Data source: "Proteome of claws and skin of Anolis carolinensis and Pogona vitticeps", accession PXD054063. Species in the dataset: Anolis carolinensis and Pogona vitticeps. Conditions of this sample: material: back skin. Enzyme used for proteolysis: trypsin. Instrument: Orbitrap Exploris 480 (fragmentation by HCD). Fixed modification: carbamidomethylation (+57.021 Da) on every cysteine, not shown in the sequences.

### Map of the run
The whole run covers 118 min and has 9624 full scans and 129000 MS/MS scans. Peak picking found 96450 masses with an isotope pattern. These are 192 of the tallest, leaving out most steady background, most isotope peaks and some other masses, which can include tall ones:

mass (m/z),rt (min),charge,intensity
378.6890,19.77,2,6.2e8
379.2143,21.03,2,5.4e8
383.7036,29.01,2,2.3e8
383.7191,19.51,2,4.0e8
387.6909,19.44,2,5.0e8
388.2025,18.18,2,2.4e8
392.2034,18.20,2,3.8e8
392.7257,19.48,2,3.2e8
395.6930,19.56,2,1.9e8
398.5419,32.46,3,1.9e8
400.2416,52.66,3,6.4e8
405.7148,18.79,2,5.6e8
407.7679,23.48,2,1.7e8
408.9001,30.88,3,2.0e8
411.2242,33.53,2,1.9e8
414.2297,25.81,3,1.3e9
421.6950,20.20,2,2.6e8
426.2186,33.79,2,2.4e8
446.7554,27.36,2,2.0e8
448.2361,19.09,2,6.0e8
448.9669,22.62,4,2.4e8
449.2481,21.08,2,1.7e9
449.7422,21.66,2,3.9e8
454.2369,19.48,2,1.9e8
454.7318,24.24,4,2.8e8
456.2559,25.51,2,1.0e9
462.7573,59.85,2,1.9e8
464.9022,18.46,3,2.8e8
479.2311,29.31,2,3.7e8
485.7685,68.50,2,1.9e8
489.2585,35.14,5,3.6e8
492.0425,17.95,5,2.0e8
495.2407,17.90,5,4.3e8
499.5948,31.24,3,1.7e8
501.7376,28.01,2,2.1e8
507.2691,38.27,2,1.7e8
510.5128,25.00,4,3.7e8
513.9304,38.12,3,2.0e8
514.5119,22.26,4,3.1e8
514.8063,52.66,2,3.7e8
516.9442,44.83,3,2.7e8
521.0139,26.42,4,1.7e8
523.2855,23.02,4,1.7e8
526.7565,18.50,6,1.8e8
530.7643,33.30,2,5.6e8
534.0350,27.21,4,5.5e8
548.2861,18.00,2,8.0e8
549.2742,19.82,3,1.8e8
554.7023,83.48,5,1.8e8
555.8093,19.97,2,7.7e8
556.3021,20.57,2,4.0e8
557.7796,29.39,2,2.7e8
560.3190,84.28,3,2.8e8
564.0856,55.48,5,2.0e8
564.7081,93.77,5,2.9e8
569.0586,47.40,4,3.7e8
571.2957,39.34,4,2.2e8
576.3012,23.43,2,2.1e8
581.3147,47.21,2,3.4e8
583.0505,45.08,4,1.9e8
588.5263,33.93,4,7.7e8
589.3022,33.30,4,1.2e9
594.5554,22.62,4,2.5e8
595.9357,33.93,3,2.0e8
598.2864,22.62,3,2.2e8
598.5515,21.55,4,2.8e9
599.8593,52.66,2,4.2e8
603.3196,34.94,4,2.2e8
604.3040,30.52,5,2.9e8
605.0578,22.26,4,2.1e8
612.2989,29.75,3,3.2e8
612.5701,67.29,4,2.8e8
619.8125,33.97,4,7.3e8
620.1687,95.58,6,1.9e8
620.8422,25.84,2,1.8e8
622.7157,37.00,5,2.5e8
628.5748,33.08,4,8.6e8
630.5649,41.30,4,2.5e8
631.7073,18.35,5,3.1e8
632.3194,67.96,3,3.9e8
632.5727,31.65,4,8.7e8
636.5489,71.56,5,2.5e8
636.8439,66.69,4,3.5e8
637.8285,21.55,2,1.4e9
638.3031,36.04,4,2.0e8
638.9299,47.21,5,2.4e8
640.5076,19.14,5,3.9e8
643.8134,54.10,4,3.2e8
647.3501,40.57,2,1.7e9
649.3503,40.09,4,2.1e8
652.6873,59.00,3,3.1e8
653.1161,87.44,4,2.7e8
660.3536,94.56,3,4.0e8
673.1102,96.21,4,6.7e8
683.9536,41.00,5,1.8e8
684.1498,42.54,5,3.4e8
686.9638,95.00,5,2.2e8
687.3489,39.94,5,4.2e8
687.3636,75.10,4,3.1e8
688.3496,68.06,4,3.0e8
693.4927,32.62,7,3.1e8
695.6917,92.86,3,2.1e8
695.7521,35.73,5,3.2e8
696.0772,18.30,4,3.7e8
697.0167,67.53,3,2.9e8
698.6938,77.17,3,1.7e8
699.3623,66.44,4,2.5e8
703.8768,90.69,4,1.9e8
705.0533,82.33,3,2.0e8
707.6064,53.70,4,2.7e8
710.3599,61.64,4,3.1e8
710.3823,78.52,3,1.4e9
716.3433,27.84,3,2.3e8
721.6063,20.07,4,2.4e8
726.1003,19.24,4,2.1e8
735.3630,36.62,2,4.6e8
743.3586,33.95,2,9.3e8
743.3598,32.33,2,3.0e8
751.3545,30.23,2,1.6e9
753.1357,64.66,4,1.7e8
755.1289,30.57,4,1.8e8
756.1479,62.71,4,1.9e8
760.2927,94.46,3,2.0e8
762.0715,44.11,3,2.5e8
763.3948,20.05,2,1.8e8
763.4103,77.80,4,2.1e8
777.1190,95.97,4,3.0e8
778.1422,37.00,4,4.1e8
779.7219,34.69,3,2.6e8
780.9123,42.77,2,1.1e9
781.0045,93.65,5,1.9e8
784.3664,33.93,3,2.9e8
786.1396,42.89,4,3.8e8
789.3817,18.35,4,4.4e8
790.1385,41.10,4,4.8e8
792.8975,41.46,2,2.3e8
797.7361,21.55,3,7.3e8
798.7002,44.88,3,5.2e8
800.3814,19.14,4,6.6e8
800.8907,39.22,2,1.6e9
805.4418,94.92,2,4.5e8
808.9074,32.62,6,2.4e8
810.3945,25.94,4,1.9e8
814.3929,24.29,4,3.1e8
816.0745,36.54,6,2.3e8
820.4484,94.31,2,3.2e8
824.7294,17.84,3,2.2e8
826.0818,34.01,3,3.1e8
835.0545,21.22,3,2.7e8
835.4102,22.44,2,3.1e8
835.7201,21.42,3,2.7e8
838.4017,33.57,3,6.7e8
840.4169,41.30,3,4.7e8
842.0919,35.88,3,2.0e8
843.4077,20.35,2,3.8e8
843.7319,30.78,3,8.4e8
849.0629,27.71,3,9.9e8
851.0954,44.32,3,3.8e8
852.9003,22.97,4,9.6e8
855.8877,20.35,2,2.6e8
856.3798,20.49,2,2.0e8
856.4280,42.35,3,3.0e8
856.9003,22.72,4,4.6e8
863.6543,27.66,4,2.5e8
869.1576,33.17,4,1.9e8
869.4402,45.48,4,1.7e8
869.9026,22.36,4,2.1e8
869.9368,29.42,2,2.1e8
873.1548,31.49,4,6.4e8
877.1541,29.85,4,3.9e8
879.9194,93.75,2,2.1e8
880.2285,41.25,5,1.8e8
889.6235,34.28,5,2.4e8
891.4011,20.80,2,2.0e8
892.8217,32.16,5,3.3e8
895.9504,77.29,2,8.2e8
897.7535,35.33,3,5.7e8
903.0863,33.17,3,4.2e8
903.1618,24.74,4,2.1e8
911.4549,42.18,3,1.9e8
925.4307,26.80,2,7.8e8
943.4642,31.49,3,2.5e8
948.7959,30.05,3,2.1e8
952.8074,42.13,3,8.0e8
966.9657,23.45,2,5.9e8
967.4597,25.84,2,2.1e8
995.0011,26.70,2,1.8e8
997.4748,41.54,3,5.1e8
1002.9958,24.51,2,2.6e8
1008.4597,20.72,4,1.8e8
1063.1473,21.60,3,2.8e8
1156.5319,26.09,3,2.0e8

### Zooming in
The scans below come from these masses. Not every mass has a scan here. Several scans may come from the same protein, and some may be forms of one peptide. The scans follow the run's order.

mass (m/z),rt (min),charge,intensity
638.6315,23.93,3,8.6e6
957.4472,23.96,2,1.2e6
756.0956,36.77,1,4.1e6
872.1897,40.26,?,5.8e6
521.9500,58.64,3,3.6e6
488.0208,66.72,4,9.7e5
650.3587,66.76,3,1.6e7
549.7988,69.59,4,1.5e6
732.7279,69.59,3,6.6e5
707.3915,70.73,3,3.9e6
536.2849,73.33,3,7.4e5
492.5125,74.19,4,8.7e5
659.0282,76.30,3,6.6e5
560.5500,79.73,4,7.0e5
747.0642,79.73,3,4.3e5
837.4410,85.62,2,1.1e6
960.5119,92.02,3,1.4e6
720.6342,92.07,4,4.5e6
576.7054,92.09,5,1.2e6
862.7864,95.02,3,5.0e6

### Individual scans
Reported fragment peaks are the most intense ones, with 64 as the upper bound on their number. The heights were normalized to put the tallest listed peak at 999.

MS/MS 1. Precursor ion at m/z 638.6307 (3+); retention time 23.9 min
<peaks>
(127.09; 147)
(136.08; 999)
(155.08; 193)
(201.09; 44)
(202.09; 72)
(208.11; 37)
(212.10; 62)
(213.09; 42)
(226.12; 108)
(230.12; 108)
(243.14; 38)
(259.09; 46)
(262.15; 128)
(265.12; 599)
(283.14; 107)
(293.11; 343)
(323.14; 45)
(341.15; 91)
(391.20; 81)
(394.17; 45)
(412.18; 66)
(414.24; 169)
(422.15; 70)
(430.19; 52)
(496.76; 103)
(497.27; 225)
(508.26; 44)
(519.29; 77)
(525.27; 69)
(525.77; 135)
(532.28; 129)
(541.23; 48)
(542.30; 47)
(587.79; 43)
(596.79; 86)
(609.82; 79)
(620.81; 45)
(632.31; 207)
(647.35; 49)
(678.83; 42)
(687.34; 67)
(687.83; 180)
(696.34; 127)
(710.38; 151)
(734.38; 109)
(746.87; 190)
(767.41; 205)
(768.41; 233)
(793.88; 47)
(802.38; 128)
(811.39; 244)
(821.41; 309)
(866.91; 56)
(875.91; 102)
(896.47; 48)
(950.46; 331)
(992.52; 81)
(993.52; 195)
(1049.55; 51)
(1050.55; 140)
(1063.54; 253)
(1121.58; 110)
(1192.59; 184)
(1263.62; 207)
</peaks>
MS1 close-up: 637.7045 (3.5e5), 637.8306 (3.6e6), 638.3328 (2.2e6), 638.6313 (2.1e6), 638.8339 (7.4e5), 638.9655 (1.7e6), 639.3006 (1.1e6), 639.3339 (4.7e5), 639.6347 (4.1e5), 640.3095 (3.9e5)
Top candidate: YEETQAELESSQKESR - very strong
Protein: LOW QUALITY PROTEIN: myosin-7B (MYH7B, A0ABM5G4M9)
Fragment assignments:
ion	m/z
Imm-Y	136.08
a2	265.12
b2	293.11
y8	950.46
y7	821.41
y9	1063.54
y14^2	811.39
y11^2	632.31
y11	1263.62
y13^2	746.87
y10	1192.59
y12-NH3^2	687.83
y9^2	532.28
y14-H2O^2	802.38
y2	262.15
y12^2	696.34
y6	734.38
internal TQ	230.12
y15^2	875.91
y10^2	596.79
y3	391.20
y4	519.29
b3	422.15
y12-H2O^2	687.34
internal TQ-H2O	212.10
y15-H2O^2	866.91
internal ETQA	430.19
y5	647.35
internal EE	259.09
internal AE	201.09
y10-H2O^2	587.79
internal EL	243.14
Likely also present: GPAGPQGPSGAPGPK/2 at m/z 637.83, with b2 155.08, b3 226.12, b4 283.14, b6 508.26, y8 710.38, y9 767.41, y11 992.52

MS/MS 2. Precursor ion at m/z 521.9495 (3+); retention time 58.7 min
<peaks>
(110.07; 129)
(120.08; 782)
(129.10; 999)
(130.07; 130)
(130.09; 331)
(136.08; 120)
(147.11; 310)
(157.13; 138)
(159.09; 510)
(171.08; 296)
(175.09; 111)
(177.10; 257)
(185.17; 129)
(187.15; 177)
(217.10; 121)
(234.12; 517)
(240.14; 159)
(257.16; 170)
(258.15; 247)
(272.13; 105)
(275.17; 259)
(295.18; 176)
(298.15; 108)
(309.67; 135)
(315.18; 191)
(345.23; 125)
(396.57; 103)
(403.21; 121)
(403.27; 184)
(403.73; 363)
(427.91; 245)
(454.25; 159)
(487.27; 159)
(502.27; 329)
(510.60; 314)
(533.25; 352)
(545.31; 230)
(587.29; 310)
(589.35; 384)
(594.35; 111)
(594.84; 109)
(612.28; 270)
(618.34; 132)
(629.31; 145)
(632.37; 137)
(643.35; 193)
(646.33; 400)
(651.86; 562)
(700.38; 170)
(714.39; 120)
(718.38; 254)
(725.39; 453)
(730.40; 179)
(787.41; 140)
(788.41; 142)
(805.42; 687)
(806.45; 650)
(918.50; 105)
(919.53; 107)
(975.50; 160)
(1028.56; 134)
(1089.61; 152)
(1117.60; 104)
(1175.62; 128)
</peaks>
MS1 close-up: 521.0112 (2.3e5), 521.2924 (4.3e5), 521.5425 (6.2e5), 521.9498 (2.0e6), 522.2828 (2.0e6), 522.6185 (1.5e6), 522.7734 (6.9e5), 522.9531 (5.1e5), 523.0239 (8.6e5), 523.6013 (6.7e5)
Top candidate: NFDRIISEWKQK - very strong
Protein: LOW QUALITY PROTEIN: myosin-7B (MYH7B, A0ABM5G4M9)
Fragment assignments:
ion	m/z
y1-H2O	129.10
Imm-F	120.08
y6	805.42
y10^2	651.86
a2	234.12
Imm-W	159.09
y11^2	725.39
b5	646.33
y4	589.35
b4	533.25
y1-NH3	130.09
y1	147.11
y2	275.17
y5	718.38
y2-NH3	258.15
y10-NH3^2	643.35
internal WK	315.18
y3	403.27
y4^2	295.18
y2-H2O	257.16
y5-H2O	700.38
b8	975.50
b5-NH3	629.31
y6-H2O+i	788.41
y6-H2O	787.41
a5	618.34
y6^2	403.21
y9^2	594.35
y7	918.50
y9^3	396.57

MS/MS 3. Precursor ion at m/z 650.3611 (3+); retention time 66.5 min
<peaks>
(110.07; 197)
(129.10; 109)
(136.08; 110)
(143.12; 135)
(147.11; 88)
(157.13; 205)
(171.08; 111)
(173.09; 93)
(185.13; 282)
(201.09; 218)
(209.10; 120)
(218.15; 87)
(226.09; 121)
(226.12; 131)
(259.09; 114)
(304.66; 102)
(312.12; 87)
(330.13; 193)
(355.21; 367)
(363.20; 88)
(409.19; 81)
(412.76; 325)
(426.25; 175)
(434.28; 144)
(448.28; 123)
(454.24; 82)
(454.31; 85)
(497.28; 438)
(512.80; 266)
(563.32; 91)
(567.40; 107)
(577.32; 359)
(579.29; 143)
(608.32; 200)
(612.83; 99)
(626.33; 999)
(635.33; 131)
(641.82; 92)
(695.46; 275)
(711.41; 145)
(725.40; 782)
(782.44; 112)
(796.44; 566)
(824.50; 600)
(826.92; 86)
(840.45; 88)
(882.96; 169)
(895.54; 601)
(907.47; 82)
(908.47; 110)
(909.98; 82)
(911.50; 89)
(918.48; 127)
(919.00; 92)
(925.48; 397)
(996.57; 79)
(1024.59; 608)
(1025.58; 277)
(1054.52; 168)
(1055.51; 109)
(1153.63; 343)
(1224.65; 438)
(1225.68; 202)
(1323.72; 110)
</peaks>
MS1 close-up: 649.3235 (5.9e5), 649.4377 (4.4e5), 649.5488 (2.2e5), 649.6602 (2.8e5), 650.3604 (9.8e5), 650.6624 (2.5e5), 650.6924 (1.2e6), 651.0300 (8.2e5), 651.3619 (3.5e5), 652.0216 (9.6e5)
Top candidate: LAIRLQEAEEAVEAAHAK - strong
Protein: LOW QUALITY PROTEIN: myosin-7B (MYH7B, A0ABM5G4M9)
Fragment assignments:
ion	m/z
y6	626.33
y7	725.40
b9	1024.59
b8	895.54
b7	824.50
y8	796.44
y5	497.28
b11	1224.65
y9	925.48
y3	355.21
b10^2	577.32
b10	1153.63
b7^2	412.76
b2	185.13
b6	695.46
b9^2	512.80
internal EA	201.09
a2	157.13
y6-H2O	608.32
Imm-H	110.07
internal EAE	330.13
y4	426.25
y16^2	882.96
y10	1054.52
y17^2	918.48
b8^2	448.28
internal AH	209.10
internal EE	259.09
b12	1323.72
y1-H2O	129.10
b5	567.40
y6-H2O^2	304.66
b11^2	612.83
internal EA-CO	173.09
y7^2	363.20
y1	147.11
internal EAE-H2O	312.12
y2	218.15
b4	454.31
y9-H2O^2	454.24
y17-NH3^2	909.98
y9-H2O	907.47

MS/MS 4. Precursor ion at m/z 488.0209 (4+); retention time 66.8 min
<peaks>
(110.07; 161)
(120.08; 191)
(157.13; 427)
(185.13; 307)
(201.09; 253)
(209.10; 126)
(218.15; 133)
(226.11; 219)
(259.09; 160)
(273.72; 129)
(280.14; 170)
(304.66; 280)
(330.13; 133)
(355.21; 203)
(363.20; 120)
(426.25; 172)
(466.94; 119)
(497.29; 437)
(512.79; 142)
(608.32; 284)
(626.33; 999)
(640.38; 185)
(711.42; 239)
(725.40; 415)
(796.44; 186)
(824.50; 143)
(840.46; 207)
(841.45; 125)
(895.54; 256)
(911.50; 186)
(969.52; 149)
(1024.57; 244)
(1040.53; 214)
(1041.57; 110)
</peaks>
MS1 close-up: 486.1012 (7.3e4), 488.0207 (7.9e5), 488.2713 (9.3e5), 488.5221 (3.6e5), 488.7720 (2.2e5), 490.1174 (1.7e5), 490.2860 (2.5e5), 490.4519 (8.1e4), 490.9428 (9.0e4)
The same neutral mass as scan 3, in a different charge state and at about the same time. Recurring here: scan 3's y2, y3, y4, y5, y6, y7, y7^2 and y8.
Top candidate: LAIRLQEAEEAVEAAHAK - very strong
Protein: LOW QUALITY PROTEIN: myosin-7B (MYH7B, A0ABM5G4M9)
Fragment assignments:
ion	m/z
y6	626.33
y5	497.29
a2	157.13
y7	725.40
b2	185.13
y6-H2O	608.32
y6-H2O^2	304.66
b8	895.54
internal EA	201.09
b9	1024.57
y3	355.21
y8	796.44
y4	426.25
internal AAH	280.14
Imm-H	110.07
internal EE	259.09
b7	824.50
b9^2	512.79
internal EAE	330.13
y2	218.15
internal AH	209.10
y7^2	363.20

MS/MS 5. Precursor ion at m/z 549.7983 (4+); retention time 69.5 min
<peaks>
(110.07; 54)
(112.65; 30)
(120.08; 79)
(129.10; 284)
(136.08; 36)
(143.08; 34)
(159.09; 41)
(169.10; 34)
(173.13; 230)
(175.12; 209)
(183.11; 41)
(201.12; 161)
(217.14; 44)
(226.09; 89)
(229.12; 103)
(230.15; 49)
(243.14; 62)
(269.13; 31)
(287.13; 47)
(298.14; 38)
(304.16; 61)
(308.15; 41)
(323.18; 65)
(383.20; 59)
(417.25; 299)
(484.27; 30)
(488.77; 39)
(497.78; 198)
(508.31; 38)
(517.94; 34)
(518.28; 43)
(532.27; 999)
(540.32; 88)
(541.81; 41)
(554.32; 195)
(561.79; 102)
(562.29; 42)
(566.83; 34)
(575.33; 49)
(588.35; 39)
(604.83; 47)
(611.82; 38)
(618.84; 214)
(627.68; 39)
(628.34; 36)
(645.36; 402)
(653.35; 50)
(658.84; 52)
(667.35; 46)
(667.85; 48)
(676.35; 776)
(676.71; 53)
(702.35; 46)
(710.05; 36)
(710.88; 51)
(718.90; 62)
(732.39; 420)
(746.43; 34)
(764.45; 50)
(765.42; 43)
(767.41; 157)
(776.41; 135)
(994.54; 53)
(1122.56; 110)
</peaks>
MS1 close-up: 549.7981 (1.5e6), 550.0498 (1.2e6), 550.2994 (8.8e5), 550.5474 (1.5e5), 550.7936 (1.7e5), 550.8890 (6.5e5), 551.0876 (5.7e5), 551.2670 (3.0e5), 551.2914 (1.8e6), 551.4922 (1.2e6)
Top candidate: TKHRLQTEIEDLSIDLER - very strong
Protein: LOW QUALITY PROTEIN: myosin-7B (MYH7B, A0ABM5G4M9)
Fragment assignments:
ion	m/z
y4	532.27
b11^2	676.35
y6	732.39
y5	645.36
y3	417.25
internal LS-CO	173.13
b10^2	618.84
y1	175.12
b8^2	497.78
b9^2	554.32
internal LS	201.12
b13-H2O^2	767.41
b13^2	776.41
internal DL	229.12
y5^2	323.18
internal EI	243.14
y2	304.16
Imm-H	110.07
b8	994.54
b6	764.45
b2	230.15
b11-H2O^2+i	667.85
y2-NH3	287.13
b11-H2O^2	667.35
b13^3+i	518.28
internal LS-H2O	183.11
b8-H2O^2	488.77
b13^3	517.94

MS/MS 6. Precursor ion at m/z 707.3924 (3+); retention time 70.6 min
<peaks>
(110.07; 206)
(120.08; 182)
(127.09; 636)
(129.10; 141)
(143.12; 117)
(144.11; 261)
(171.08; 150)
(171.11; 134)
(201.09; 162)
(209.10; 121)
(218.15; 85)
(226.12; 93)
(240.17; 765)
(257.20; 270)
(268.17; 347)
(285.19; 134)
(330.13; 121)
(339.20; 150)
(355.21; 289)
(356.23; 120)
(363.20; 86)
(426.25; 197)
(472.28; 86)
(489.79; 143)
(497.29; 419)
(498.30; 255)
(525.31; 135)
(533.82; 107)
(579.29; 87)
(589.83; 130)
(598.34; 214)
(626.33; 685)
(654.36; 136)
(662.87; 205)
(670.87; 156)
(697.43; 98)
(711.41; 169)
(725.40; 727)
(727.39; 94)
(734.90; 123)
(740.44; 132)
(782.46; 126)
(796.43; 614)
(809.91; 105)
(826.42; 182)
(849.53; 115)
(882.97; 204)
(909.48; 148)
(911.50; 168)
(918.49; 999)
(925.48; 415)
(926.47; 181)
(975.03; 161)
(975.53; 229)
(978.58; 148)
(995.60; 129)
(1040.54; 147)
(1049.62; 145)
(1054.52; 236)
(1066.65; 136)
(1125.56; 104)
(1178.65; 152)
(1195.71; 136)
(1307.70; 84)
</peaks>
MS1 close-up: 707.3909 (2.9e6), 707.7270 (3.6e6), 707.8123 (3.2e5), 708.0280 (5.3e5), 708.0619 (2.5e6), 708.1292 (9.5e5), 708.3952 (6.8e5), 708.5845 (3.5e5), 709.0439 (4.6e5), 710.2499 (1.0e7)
Compared with scan 3, this peptide measures about 171.09 Da heavier. The peaks in common include that scan's y6, y7, y7^2, y8, y9, y10, y16^2 and y17^2. Moved by the same mass, divided by the ion's charge: scan 3's b2 to 356.23 (b3 here), b7 to 995.60 (b8 here), b7^2 to 498.30 (b8^2 here), b8 to 1066.65 (b9 here), b8^2 to 533.82 (b9^2 here).
Top candidate: K[Carbamyl]LAIRLQEAEEAVEAAHAK - moderate; or [Carbamyl]-KLAIRLQEAEEAVEAAHAK - very weak
Protein: LOW QUALITY PROTEIN: myosin-7B (MYH7B, A0ABM5G4M9)
Fragment assignments under the best match:
ion	m/z
y17^2	918.49
y7	725.40
y6	626.33
y8	796.43
y5	497.29
y9	925.48
b2-NH3	268.17
y3	355.21
a2	257.20
a1	144.11
b8^2	498.30
y10	1054.52
y18^2+i	975.53
b10^2	598.34
Imm-H	110.07
b11^2	662.87
y16^2	882.97
y4	426.25
y15^2	826.42
internal EA	201.09
y18^2	975.03
b10-NH3	1178.65
b3-NH3	339.20
b8-NH3	978.58
y17-H2O^2	909.48
b9-NH3	1049.62
b8-NH3^2	489.79
y1-H2O	129.10
b11-NH3^2	654.36
b9	1066.65
b9-NH3^2	525.31
internal AV	171.11
b2	285.19
b10-NH3^2	589.83
b8	995.60
internal EAE	330.13
internal AH	209.10
b3	356.23
internal AV-CO	143.12
b7-NH3	849.53
b9^2	533.82
y11	1125.56
y7^2	363.20
y2	218.15
b11-NH3	1307.70

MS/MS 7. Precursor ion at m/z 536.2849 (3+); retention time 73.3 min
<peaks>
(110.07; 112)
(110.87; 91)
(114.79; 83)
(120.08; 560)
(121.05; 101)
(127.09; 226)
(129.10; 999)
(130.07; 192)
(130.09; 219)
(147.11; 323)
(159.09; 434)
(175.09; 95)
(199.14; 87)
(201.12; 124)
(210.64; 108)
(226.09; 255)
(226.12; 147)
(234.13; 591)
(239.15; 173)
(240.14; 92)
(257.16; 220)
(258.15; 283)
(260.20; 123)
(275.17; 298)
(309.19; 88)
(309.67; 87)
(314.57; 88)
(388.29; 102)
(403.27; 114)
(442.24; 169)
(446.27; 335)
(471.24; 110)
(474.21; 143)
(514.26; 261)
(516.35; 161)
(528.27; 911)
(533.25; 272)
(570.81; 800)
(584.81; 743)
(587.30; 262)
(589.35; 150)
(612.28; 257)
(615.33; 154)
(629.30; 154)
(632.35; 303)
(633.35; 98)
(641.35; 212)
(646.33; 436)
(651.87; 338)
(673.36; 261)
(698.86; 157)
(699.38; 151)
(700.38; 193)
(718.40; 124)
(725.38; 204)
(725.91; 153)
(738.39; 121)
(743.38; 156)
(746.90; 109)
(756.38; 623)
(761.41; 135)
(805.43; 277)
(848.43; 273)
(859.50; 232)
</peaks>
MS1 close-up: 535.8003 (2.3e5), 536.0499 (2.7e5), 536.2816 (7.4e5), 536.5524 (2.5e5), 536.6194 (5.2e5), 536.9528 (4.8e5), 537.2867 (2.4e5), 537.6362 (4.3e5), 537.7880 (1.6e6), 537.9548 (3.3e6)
Against scan 2, the neutral mass is about 43.01 Da heavier. Shared peaks include that scan's b4, b5, y1 and y2. Moved by the same mass, divided by the ion's charge: scan 2's y3 to 446.27, y4 to 632.35, y6 to 848.43, y10^2 to 673.36, y11^2 to 746.90.
Top candidate: NFDRIISEWK[Carbamyl]QK - strong
Protein: LOW QUALITY PROTEIN: myosin-7B (MYH7B, A0ABM5G4M9)
Fragment assignments:
ion	m/z
y1-H2O	129.10
a2	234.13
Imm-F	120.08
b5	646.33
Imm-W	159.09
y3	446.27
y1	147.11
y4	632.35
y2	275.17
y2-NH3	258.15
y6	848.43
b4	533.25
y10^2	673.36
y2-H2O	257.16
y1-NH3	130.09
y5-H2O	743.38
b5-NH3	629.30
y4-NH3	615.33
y5	761.41
y11-NH3^2	738.39
y11^2	746.90

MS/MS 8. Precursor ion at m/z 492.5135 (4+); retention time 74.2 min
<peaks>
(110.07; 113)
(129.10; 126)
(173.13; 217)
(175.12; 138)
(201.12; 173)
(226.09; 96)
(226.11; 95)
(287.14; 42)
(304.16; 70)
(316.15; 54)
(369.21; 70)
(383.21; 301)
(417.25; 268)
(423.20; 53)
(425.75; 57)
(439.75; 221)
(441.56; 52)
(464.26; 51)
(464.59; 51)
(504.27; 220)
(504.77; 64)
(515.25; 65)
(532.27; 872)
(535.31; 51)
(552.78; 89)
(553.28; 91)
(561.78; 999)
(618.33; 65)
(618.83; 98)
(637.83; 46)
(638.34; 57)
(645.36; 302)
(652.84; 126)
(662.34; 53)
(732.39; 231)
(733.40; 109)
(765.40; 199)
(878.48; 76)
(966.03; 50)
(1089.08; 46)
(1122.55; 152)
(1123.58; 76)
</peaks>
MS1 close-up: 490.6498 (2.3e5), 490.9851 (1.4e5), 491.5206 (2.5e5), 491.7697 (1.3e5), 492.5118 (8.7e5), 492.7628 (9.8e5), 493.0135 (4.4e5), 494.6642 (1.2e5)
Relative to scan 5, this peptide measures about 229.14 Da lighter. The peaks in common include that scan's y1, y2, y3, y4, y5 and y6. Shifted by that mass, divided by the ion's charge: scan 5's b6 to 535.31 (b4 here), b8 to 765.40 (b6 here), b8^2 to 383.21 (b6^2 here), b9^2 to 439.75 (b7^2 here), b10^2 to 504.27 (b8^2 here).
Top candidate: HRLQTEIEDLSIDLER - very strong
Protein: LOW QUALITY PROTEIN: myosin-7B (MYH7B, A0ABM5G4M9)
Fragment assignments:
ion	m/z
b9^2	561.78
y4	532.27
y5	645.36
b6^2	383.21
y3	417.25
y6	732.39
b7^2	439.75
b8^2	504.27
internal LS-CO	173.13
b6	765.40
internal LS	201.12
b9	1122.55
y1	175.12
b11-H2O^2	652.84
Imm-H	110.07
b10^2+i	618.83
b9-H2O^2+i	553.28
b9-H2O^2	552.78
b7	878.48
y2	304.16
b10^2	618.33
y4-NH3	515.25
internal DLS	316.15
b11^3	441.56
b4	535.31
y2-NH3	287.14

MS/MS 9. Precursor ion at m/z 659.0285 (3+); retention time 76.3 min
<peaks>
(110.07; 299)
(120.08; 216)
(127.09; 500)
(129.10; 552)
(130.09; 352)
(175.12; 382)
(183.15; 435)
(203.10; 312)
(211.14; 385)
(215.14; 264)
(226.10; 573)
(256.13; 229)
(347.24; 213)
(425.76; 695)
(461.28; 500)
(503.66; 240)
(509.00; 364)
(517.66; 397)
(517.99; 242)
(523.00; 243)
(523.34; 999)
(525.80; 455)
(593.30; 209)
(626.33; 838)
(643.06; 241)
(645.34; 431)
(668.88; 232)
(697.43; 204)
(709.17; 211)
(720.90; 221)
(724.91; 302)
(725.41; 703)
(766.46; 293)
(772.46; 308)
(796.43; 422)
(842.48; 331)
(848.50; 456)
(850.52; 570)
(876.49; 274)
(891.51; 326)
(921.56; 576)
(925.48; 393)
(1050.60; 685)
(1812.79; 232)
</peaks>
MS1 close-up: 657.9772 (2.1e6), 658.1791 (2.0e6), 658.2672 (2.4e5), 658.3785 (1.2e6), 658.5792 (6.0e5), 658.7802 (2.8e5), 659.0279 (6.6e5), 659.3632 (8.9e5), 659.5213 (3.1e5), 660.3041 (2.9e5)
Top candidate: [Delta:H(2)C(2)]-LAIRLQEAEEAVEAAHAK - very weak
Protein: LOW QUALITY PROTEIN: myosin-7B (MYH7B, A0ABM5G4M9), if the peptide is right
Fragment assignments:
ion	m/z
y6	626.33
b7^2	425.76
b9	1050.60
b8	921.56
b7	850.52
y1-H2O	129.10
b8^2	461.28
b9^2	525.80
a2	183.15
y8	796.43
y9	925.48
b2	211.14
y1-NH3	130.09
Imm-H	110.07

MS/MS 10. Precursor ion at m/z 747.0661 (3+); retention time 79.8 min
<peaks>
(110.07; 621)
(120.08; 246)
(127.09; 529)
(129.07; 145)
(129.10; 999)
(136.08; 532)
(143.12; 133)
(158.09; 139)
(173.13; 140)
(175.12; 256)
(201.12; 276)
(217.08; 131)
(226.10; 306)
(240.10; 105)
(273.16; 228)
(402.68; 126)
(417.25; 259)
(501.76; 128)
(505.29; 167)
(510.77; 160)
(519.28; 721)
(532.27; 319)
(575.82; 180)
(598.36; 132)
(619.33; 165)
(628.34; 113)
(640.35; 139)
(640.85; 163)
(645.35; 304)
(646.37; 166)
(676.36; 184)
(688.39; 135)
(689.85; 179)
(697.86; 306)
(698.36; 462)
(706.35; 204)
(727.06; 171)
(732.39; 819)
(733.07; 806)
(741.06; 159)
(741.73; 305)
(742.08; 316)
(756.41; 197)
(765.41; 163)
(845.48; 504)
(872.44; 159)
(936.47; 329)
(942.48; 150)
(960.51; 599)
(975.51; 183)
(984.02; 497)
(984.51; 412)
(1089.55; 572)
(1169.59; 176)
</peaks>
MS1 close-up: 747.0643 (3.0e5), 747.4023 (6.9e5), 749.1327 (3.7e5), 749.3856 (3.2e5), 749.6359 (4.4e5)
Against scan 5, the neutral mass is about 43.01 Da heavier. The peaks in common include scan 5's y1, y3, y4, y5 and y6. Moved by the same mass, divided by the ion's charge: scan 5's b2 to 273.16, b8^2 to 519.28, b9^2 to 575.82, b10^2 to 640.35, b11^2 to 697.86.
Top candidate: TK[Carbamyl]HRLQTEIEDLSIDLER - strong
Protein: LOW QUALITY PROTEIN: myosin-7B (MYH7B, A0ABM5G4M9)
Fragment assignments:
ion	m/z
y6	732.39
b8^2	519.28
Imm-H	110.07
y8	960.51
y9	1089.55
y7	845.48
y16^2	984.02
b11^2+i	698.36
y4	532.27
b11^2	697.86
y5	645.35
internal LS	201.12
y3	417.25
y1	175.12
b2	273.16
y16-NH3^2	975.51
b9^2	575.82
b10^2+i	640.85
b8-NH3^2	510.77
precursor-H2O^3	741.06
y8-H2O	942.48
internal LS-CO	173.13
y1-NH3	158.09
b10^2	640.35
y5-NH3	628.34

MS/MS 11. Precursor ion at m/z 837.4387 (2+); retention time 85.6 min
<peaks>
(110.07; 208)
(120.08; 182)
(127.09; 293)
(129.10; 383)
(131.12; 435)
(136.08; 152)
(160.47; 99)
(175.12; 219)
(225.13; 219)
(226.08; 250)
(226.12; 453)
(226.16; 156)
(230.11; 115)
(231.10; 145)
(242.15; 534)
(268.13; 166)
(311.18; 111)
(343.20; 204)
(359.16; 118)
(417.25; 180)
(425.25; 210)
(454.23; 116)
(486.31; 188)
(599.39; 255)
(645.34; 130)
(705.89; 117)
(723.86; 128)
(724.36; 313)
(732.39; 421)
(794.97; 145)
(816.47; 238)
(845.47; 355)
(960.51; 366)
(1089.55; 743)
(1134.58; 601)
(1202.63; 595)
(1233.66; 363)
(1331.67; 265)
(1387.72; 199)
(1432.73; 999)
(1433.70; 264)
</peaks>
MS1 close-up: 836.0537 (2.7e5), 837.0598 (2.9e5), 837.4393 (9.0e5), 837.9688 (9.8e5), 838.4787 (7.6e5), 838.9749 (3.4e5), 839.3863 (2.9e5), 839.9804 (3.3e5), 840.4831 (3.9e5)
Against scan 8, the neutral mass is about 293.16 Da lighter. The peaks in common include that scan's y1, y3 and y6. Moved by the same mass: that scan's b4 to 242.15 (b2 here).
Top candidate: LQTEIEDLSIDLER - very strong
Protein: LOW QUALITY PROTEIN: myosin-7B (MYH7B, A0ABM5G4M9)
Fragment assignments:
ion	m/z
y12	1432.73
y9	1089.55
y10	1202.63
b2	242.15
y6	732.39
y8	960.51
y7	845.47
y11	1331.67
y1	175.12
b2-NH3	225.13
b3	343.20
y3	417.25
internal TE	231.10
internal QTE	359.16
b4-H2O	454.23
internal QT	230.11

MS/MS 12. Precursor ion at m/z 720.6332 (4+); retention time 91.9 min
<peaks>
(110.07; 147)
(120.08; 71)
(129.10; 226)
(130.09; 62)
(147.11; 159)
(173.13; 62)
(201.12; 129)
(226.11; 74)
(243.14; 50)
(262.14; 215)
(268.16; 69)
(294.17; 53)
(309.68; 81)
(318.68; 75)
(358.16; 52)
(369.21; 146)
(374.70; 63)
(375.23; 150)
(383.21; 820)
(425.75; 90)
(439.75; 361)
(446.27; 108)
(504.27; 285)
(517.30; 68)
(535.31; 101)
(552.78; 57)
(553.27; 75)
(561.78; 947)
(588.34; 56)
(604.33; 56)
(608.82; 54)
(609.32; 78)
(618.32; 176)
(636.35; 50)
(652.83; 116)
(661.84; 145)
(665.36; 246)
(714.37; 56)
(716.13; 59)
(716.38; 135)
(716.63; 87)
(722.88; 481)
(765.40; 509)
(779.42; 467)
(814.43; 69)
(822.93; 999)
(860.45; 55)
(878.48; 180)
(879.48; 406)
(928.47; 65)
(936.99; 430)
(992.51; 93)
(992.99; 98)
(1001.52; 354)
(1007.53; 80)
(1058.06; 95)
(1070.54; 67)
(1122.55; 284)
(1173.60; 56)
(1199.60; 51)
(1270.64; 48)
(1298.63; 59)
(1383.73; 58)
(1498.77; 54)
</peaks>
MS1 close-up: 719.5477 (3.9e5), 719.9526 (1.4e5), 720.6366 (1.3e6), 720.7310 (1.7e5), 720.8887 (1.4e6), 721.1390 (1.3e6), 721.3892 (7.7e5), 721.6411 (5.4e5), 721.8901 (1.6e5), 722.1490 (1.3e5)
Relative to scan 8, the neutral mass is about 912.48 Da heavier. Recurring here: scan 8's b6, b6^2, b7, b7^2, b8^2, b9, b9^2 and b10^2.
Top candidate: HRLQTEIEDLSIDLERANSAAAALDK - very strong
Protein: LOW QUALITY PROTEIN: myosin-7B (MYH7B, A0ABM5G4M9)
Fragment assignments:
ion	m/z
y16^2	822.93
b9^2	561.78
b6^2	383.21
b6	765.40
y14^2	722.88
y15^2	779.42
y18^2	936.99
y17^2	879.48
b7^2	439.75
y19^2	1001.52
b8^2	504.27
b9	1122.55
y13^2	665.36
y1-H2O	129.10
y2	262.14
b7	878.48
b10^2	618.32
y1	147.11
y3	375.23
Imm-H	110.07
b11^2	661.84
precursor-NH3^4	716.38
internal LS	201.12
b11-H2O^2	652.83
y4	446.27
b4	535.31
y19-NH3^2	992.99
y20^2	1058.06
y19-H2O^2	992.51
precursor-NH3^4+i	716.63
b5-H2O^2	309.68
b8	1007.53
b10-H2O^2	609.32
b5^2	318.68
b9-NH3^2	553.27
b4^2	268.16
y16-NH3^2	814.43
y5	517.30
y18-NH3^2	928.47
b6-NH3^2	374.70
y1-NH3	130.09
internal LS-CO	173.13
precursor-H2O^4	716.13
b9-H2O^2	552.78
y14-NH3^2	714.37
b21-NH3^2	1173.60
y6	588.34
y9	860.45
y12^2	608.82
b2	294.17
internal IED	358.16
y12-NH3	1199.60
internal EI	243.14

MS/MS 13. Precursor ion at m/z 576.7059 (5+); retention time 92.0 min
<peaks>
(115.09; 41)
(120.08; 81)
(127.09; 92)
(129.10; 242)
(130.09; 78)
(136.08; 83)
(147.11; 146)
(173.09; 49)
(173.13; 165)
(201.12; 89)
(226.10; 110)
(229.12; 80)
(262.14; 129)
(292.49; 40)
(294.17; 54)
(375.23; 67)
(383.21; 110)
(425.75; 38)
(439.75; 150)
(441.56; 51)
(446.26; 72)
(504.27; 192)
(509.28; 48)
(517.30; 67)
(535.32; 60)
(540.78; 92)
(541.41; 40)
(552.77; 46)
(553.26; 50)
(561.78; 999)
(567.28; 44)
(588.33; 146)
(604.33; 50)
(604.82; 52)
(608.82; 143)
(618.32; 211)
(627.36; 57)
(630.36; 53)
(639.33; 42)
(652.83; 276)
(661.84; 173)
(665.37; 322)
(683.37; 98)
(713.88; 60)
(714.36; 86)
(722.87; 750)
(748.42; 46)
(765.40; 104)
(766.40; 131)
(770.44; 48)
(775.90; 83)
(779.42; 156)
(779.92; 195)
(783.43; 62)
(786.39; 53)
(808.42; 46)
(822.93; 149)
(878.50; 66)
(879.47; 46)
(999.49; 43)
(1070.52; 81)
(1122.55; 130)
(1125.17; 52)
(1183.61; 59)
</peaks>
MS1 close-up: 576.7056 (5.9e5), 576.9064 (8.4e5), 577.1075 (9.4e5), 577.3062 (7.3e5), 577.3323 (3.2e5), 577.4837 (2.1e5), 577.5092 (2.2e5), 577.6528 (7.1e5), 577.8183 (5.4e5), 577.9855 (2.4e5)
Same neutral mass as scan 12, in a different charge state and at about the same time. Recurring here: that scan's y5, y6, y12^2, y13^2, y14^2, y15^2, y16^2 and y17^2.
Top candidate: HRLQTEIEDLSIDLERANSAAAALDK - very strong
Protein: LOW QUALITY PROTEIN: myosin-7B (MYH7B, A0ABM5G4M9)
Fragment assignments:
ion	m/z
b9^2	561.78
y14^2	722.87
y13^2	665.37
b11-H2O^2	652.83
y1-H2O	129.10
b10^2	618.32
y15^2+i	779.92
b8^2	504.27
b11^2	661.84
internal LS-CO	173.13
y15^2	779.42
b7^2	439.75
y16^2	822.93
y6	588.33
y1	147.11
y12^2	608.82
b9	1122.55
y2	262.14
b6^2	383.21
b6	765.40
internal LS	201.12
y14-NH3^2	714.36
b13^2	775.90
internal DL	229.12
y1-NH3	130.09
y4	446.26
y5	517.30
y3	375.23
b7	878.50
b4	535.32
y14-H2O^2	713.88
b2	294.17
b11^3	441.56
b9-NH3^2	553.26
b9-H2O^2	552.77
y17^2	879.47

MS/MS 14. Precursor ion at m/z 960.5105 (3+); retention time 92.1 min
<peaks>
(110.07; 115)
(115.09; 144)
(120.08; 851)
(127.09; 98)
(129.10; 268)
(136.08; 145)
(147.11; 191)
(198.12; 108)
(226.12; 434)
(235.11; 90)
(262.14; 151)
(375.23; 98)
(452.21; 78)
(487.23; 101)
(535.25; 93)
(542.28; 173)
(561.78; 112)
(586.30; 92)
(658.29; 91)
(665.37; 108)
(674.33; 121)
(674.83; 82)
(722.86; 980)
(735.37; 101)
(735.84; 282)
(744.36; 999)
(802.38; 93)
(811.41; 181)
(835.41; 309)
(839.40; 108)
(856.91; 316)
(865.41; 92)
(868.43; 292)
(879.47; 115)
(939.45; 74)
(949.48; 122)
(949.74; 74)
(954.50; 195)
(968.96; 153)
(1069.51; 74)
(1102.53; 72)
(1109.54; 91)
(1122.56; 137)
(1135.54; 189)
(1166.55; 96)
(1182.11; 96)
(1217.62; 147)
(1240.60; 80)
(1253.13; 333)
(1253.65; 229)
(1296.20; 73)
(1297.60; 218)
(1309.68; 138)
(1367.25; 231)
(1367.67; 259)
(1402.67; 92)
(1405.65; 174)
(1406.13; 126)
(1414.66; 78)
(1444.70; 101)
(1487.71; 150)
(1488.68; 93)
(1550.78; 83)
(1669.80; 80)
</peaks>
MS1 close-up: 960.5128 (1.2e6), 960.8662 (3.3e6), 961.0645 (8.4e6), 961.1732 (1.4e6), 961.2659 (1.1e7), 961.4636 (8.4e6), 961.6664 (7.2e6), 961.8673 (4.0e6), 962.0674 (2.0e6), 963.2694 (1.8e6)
Same neutral mass as scan 12, in a different charge state and at about the same time. Recurring here: scan 12's b9, b9^2, y1, y2, y3, y13^2 and y17^2.
Top candidate: HRLQTEIEDLSIDLERANSAAAALDK - strong
Protein: LOW QUALITY PROTEIN: myosin-7B (MYH7B, A0ABM5G4M9)
Fragment assignments:
ion	m/z
b23^2	1253.13
y1-H2O	129.10
precursor-H2O^3	954.50
y1	147.11
y2	262.14
b22^2	1217.62
b24^2	1309.68
b9	1122.56
Imm-H	110.07
y17^2	879.47
b9^2	561.78
y13^2	665.37
y3	375.23
b21^2	1182.11
b13	1550.78
b19-NH3^2	1102.53

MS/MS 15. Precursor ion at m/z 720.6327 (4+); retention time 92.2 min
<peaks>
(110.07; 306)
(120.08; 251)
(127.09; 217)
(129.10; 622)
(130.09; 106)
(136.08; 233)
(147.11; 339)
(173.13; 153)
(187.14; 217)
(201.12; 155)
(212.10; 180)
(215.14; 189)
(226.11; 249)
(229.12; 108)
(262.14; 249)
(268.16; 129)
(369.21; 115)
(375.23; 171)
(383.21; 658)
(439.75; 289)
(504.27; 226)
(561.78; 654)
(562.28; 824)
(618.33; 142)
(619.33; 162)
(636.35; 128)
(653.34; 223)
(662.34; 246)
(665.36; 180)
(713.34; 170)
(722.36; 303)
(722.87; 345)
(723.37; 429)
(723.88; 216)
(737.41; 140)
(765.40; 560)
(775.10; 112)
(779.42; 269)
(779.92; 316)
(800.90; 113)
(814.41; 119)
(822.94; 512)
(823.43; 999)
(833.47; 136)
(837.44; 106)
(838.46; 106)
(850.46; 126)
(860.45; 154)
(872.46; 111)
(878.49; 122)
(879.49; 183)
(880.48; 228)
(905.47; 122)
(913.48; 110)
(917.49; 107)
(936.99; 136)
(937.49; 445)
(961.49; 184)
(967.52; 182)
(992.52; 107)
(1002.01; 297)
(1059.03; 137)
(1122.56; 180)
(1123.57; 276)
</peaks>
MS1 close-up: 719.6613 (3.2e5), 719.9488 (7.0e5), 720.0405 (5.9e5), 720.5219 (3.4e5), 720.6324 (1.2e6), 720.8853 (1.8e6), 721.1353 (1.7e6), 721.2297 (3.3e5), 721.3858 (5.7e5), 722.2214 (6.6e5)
Same precursor as scan 12 and at about the same time. Recurring here: scan 12's y3, y9, y13^2, y14^2, y15^2, y16^2, y17^2 and y18^2.
Top candidate: HRLQTEIEDLSIDLERANSAAAALDK - very strong
Protein: LOW QUALITY PROTEIN: myosin-7B (MYH7B, A0ABM5G4M9)
Fragment assignments:
ion	m/z
b14-H2O^2	823.43
b9^2+i	562.28
b6^2	383.21
b9^2	561.78
y1-H2O	129.10
b6	765.40
y16^2	822.94
y14^2+i	723.37
y14^2	722.87
y1	147.11
y15^2+i	779.92
Imm-H	110.07
b17-NH3^2	1002.01
b7^2	439.75
y15^2	779.42
y2	262.14
b8^2	504.27
b11-NH3^2	653.34
y17^2	879.49
b9	1122.56
y13^2	665.36
y3	375.23
b5-NH3	619.33
internal LS	201.12
y9	860.45
internal LS-CO	173.13
b10^2	618.33
a6	737.41
b18-NH3^2	1059.03
y18^2	936.99
b4^2	268.16
b5	636.35
b7	878.49
y16-NH3^2	814.41
y10-H2O	913.48
internal DL	229.12
y19-H2O^2	992.52
y1-NH3	130.09

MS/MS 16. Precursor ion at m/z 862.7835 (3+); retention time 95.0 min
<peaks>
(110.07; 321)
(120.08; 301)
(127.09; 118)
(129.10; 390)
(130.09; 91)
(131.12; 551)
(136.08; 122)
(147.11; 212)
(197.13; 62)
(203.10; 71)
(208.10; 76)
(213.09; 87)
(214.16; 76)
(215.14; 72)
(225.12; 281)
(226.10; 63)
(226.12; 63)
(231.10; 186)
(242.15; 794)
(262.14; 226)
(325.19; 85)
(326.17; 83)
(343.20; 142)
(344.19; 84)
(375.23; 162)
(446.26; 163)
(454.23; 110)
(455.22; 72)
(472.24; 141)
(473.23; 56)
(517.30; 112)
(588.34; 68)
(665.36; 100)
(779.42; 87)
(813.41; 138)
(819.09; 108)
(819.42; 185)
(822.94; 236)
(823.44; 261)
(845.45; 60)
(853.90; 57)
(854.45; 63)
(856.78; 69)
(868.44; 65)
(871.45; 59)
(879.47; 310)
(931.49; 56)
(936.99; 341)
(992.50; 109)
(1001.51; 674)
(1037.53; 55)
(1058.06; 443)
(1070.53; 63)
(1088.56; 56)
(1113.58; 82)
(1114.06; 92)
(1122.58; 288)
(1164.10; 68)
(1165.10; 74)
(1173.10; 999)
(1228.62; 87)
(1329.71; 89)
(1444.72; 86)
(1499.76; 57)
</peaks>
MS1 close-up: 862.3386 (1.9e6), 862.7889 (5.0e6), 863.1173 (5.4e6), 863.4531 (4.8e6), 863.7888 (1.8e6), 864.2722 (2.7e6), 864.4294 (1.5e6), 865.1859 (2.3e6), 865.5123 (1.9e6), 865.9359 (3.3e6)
Compared with scan 13, the neutral mass is about 293.16 Da lighter. The peaks in common include that scan's y3, y4, y5, y6, y13^2, y15^2, y16^2 and y17^2. Moved by the same mass: scan 13's b4 to 242.15 (b2 here), b6 to 472.24 (b4 here).
Top candidate: LQTEIEDLSIDLERANSAAAALDK - very strong
Protein: LOW QUALITY PROTEIN: myosin-7B (MYH7B, A0ABM5G4M9)
Fragment assignments:
ion	m/z
y22^2	1173.10
b2	242.15
y19^2	1001.51
y20^2	1058.06
y1-H2O	129.10
y18^2	936.99
y17^2	879.47
y21^2	1122.58
b2-NH3	225.12
y16^2+i	823.44
y16^2	822.94
y2	262.14
y1	147.11
internal TE	231.10
y4	446.26
y3	375.23
b3	343.20
b4	472.24
y5	517.30
b4-H2O	454.23
y19-H2O^2	992.50
y13^2	665.36
y21-NH3^2	1114.06
y1-NH3	130.09
y13	1329.71
y15^2	779.42
internal TE-H2O	213.09
y23-NH3^2	1228.62
b3-H2O	325.19
b3-NH3	326.17
y21-H2O^2	1113.58
a2	214.16
b4-NH3	455.22
internal TE-CO	203.10
precursor-H2O^3	856.78
y22-H2O^2	1164.10
y6	588.34
b13	1499.76
y10	931.49

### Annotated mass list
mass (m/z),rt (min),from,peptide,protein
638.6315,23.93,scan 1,YEETQAELESSQKESR,MYH7B
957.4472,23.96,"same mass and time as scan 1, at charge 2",YEETQAELESSQKESR,MYH7B
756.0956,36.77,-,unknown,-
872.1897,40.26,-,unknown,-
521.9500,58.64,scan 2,NFDRIISEWKQK,MYH7B
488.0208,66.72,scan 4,LAIRLQEAEEAVEAAHAK,MYH7B
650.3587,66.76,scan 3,LAIRLQEAEEAVEAAHAK,MYH7B
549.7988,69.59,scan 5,TKHRLQTEIEDLSIDLER,MYH7B
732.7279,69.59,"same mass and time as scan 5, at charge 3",TKHRLQTEIEDLSIDLER,MYH7B
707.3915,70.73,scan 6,K[Carbamyl]LAIRLQEAEEAVEAAHAK (site uncertain),MYH7B
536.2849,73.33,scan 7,NFDRIISEWK[Carbamyl]QK,MYH7B
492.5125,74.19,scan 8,HRLQTEIEDLSIDLER,MYH7B
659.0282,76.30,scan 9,[Delta:H(2)C(2)]-LAIRLQEAEEAVEAAHAK (only a guess),"MYH7B, if the peptide is right"
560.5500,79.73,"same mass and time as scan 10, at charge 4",TK[Carbamyl]HRLQTEIEDLSIDLER,MYH7B
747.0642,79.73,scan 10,TK[Carbamyl]HRLQTEIEDLSIDLER,MYH7B
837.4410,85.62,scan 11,LQTEIEDLSIDLER,MYH7B
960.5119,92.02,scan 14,HRLQTEIEDLSIDLERANSAAAALDK,MYH7B
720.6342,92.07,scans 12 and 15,HRLQTEIEDLSIDLERANSAAAALDK,MYH7B
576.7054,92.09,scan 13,HRLQTEIEDLSIDLERANSAAAALDK,MYH7B
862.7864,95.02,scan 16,LQTEIEDLSIDLERANSAAAALDK,MYH7B

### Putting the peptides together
- Scans 1, 2, 3, 4, 5, 6, 7, 8, 10, 11, 12, 13, 14, 15 and 16: 9 peptides of LOW QUALITY PROTEIN: myosin-7B (MYH7B, A0ABM5G4M9). These scans cover residues 1405-1423, 1430-1457 and 1461-1488 of its 1947 residues. Scan 9 may belong here too.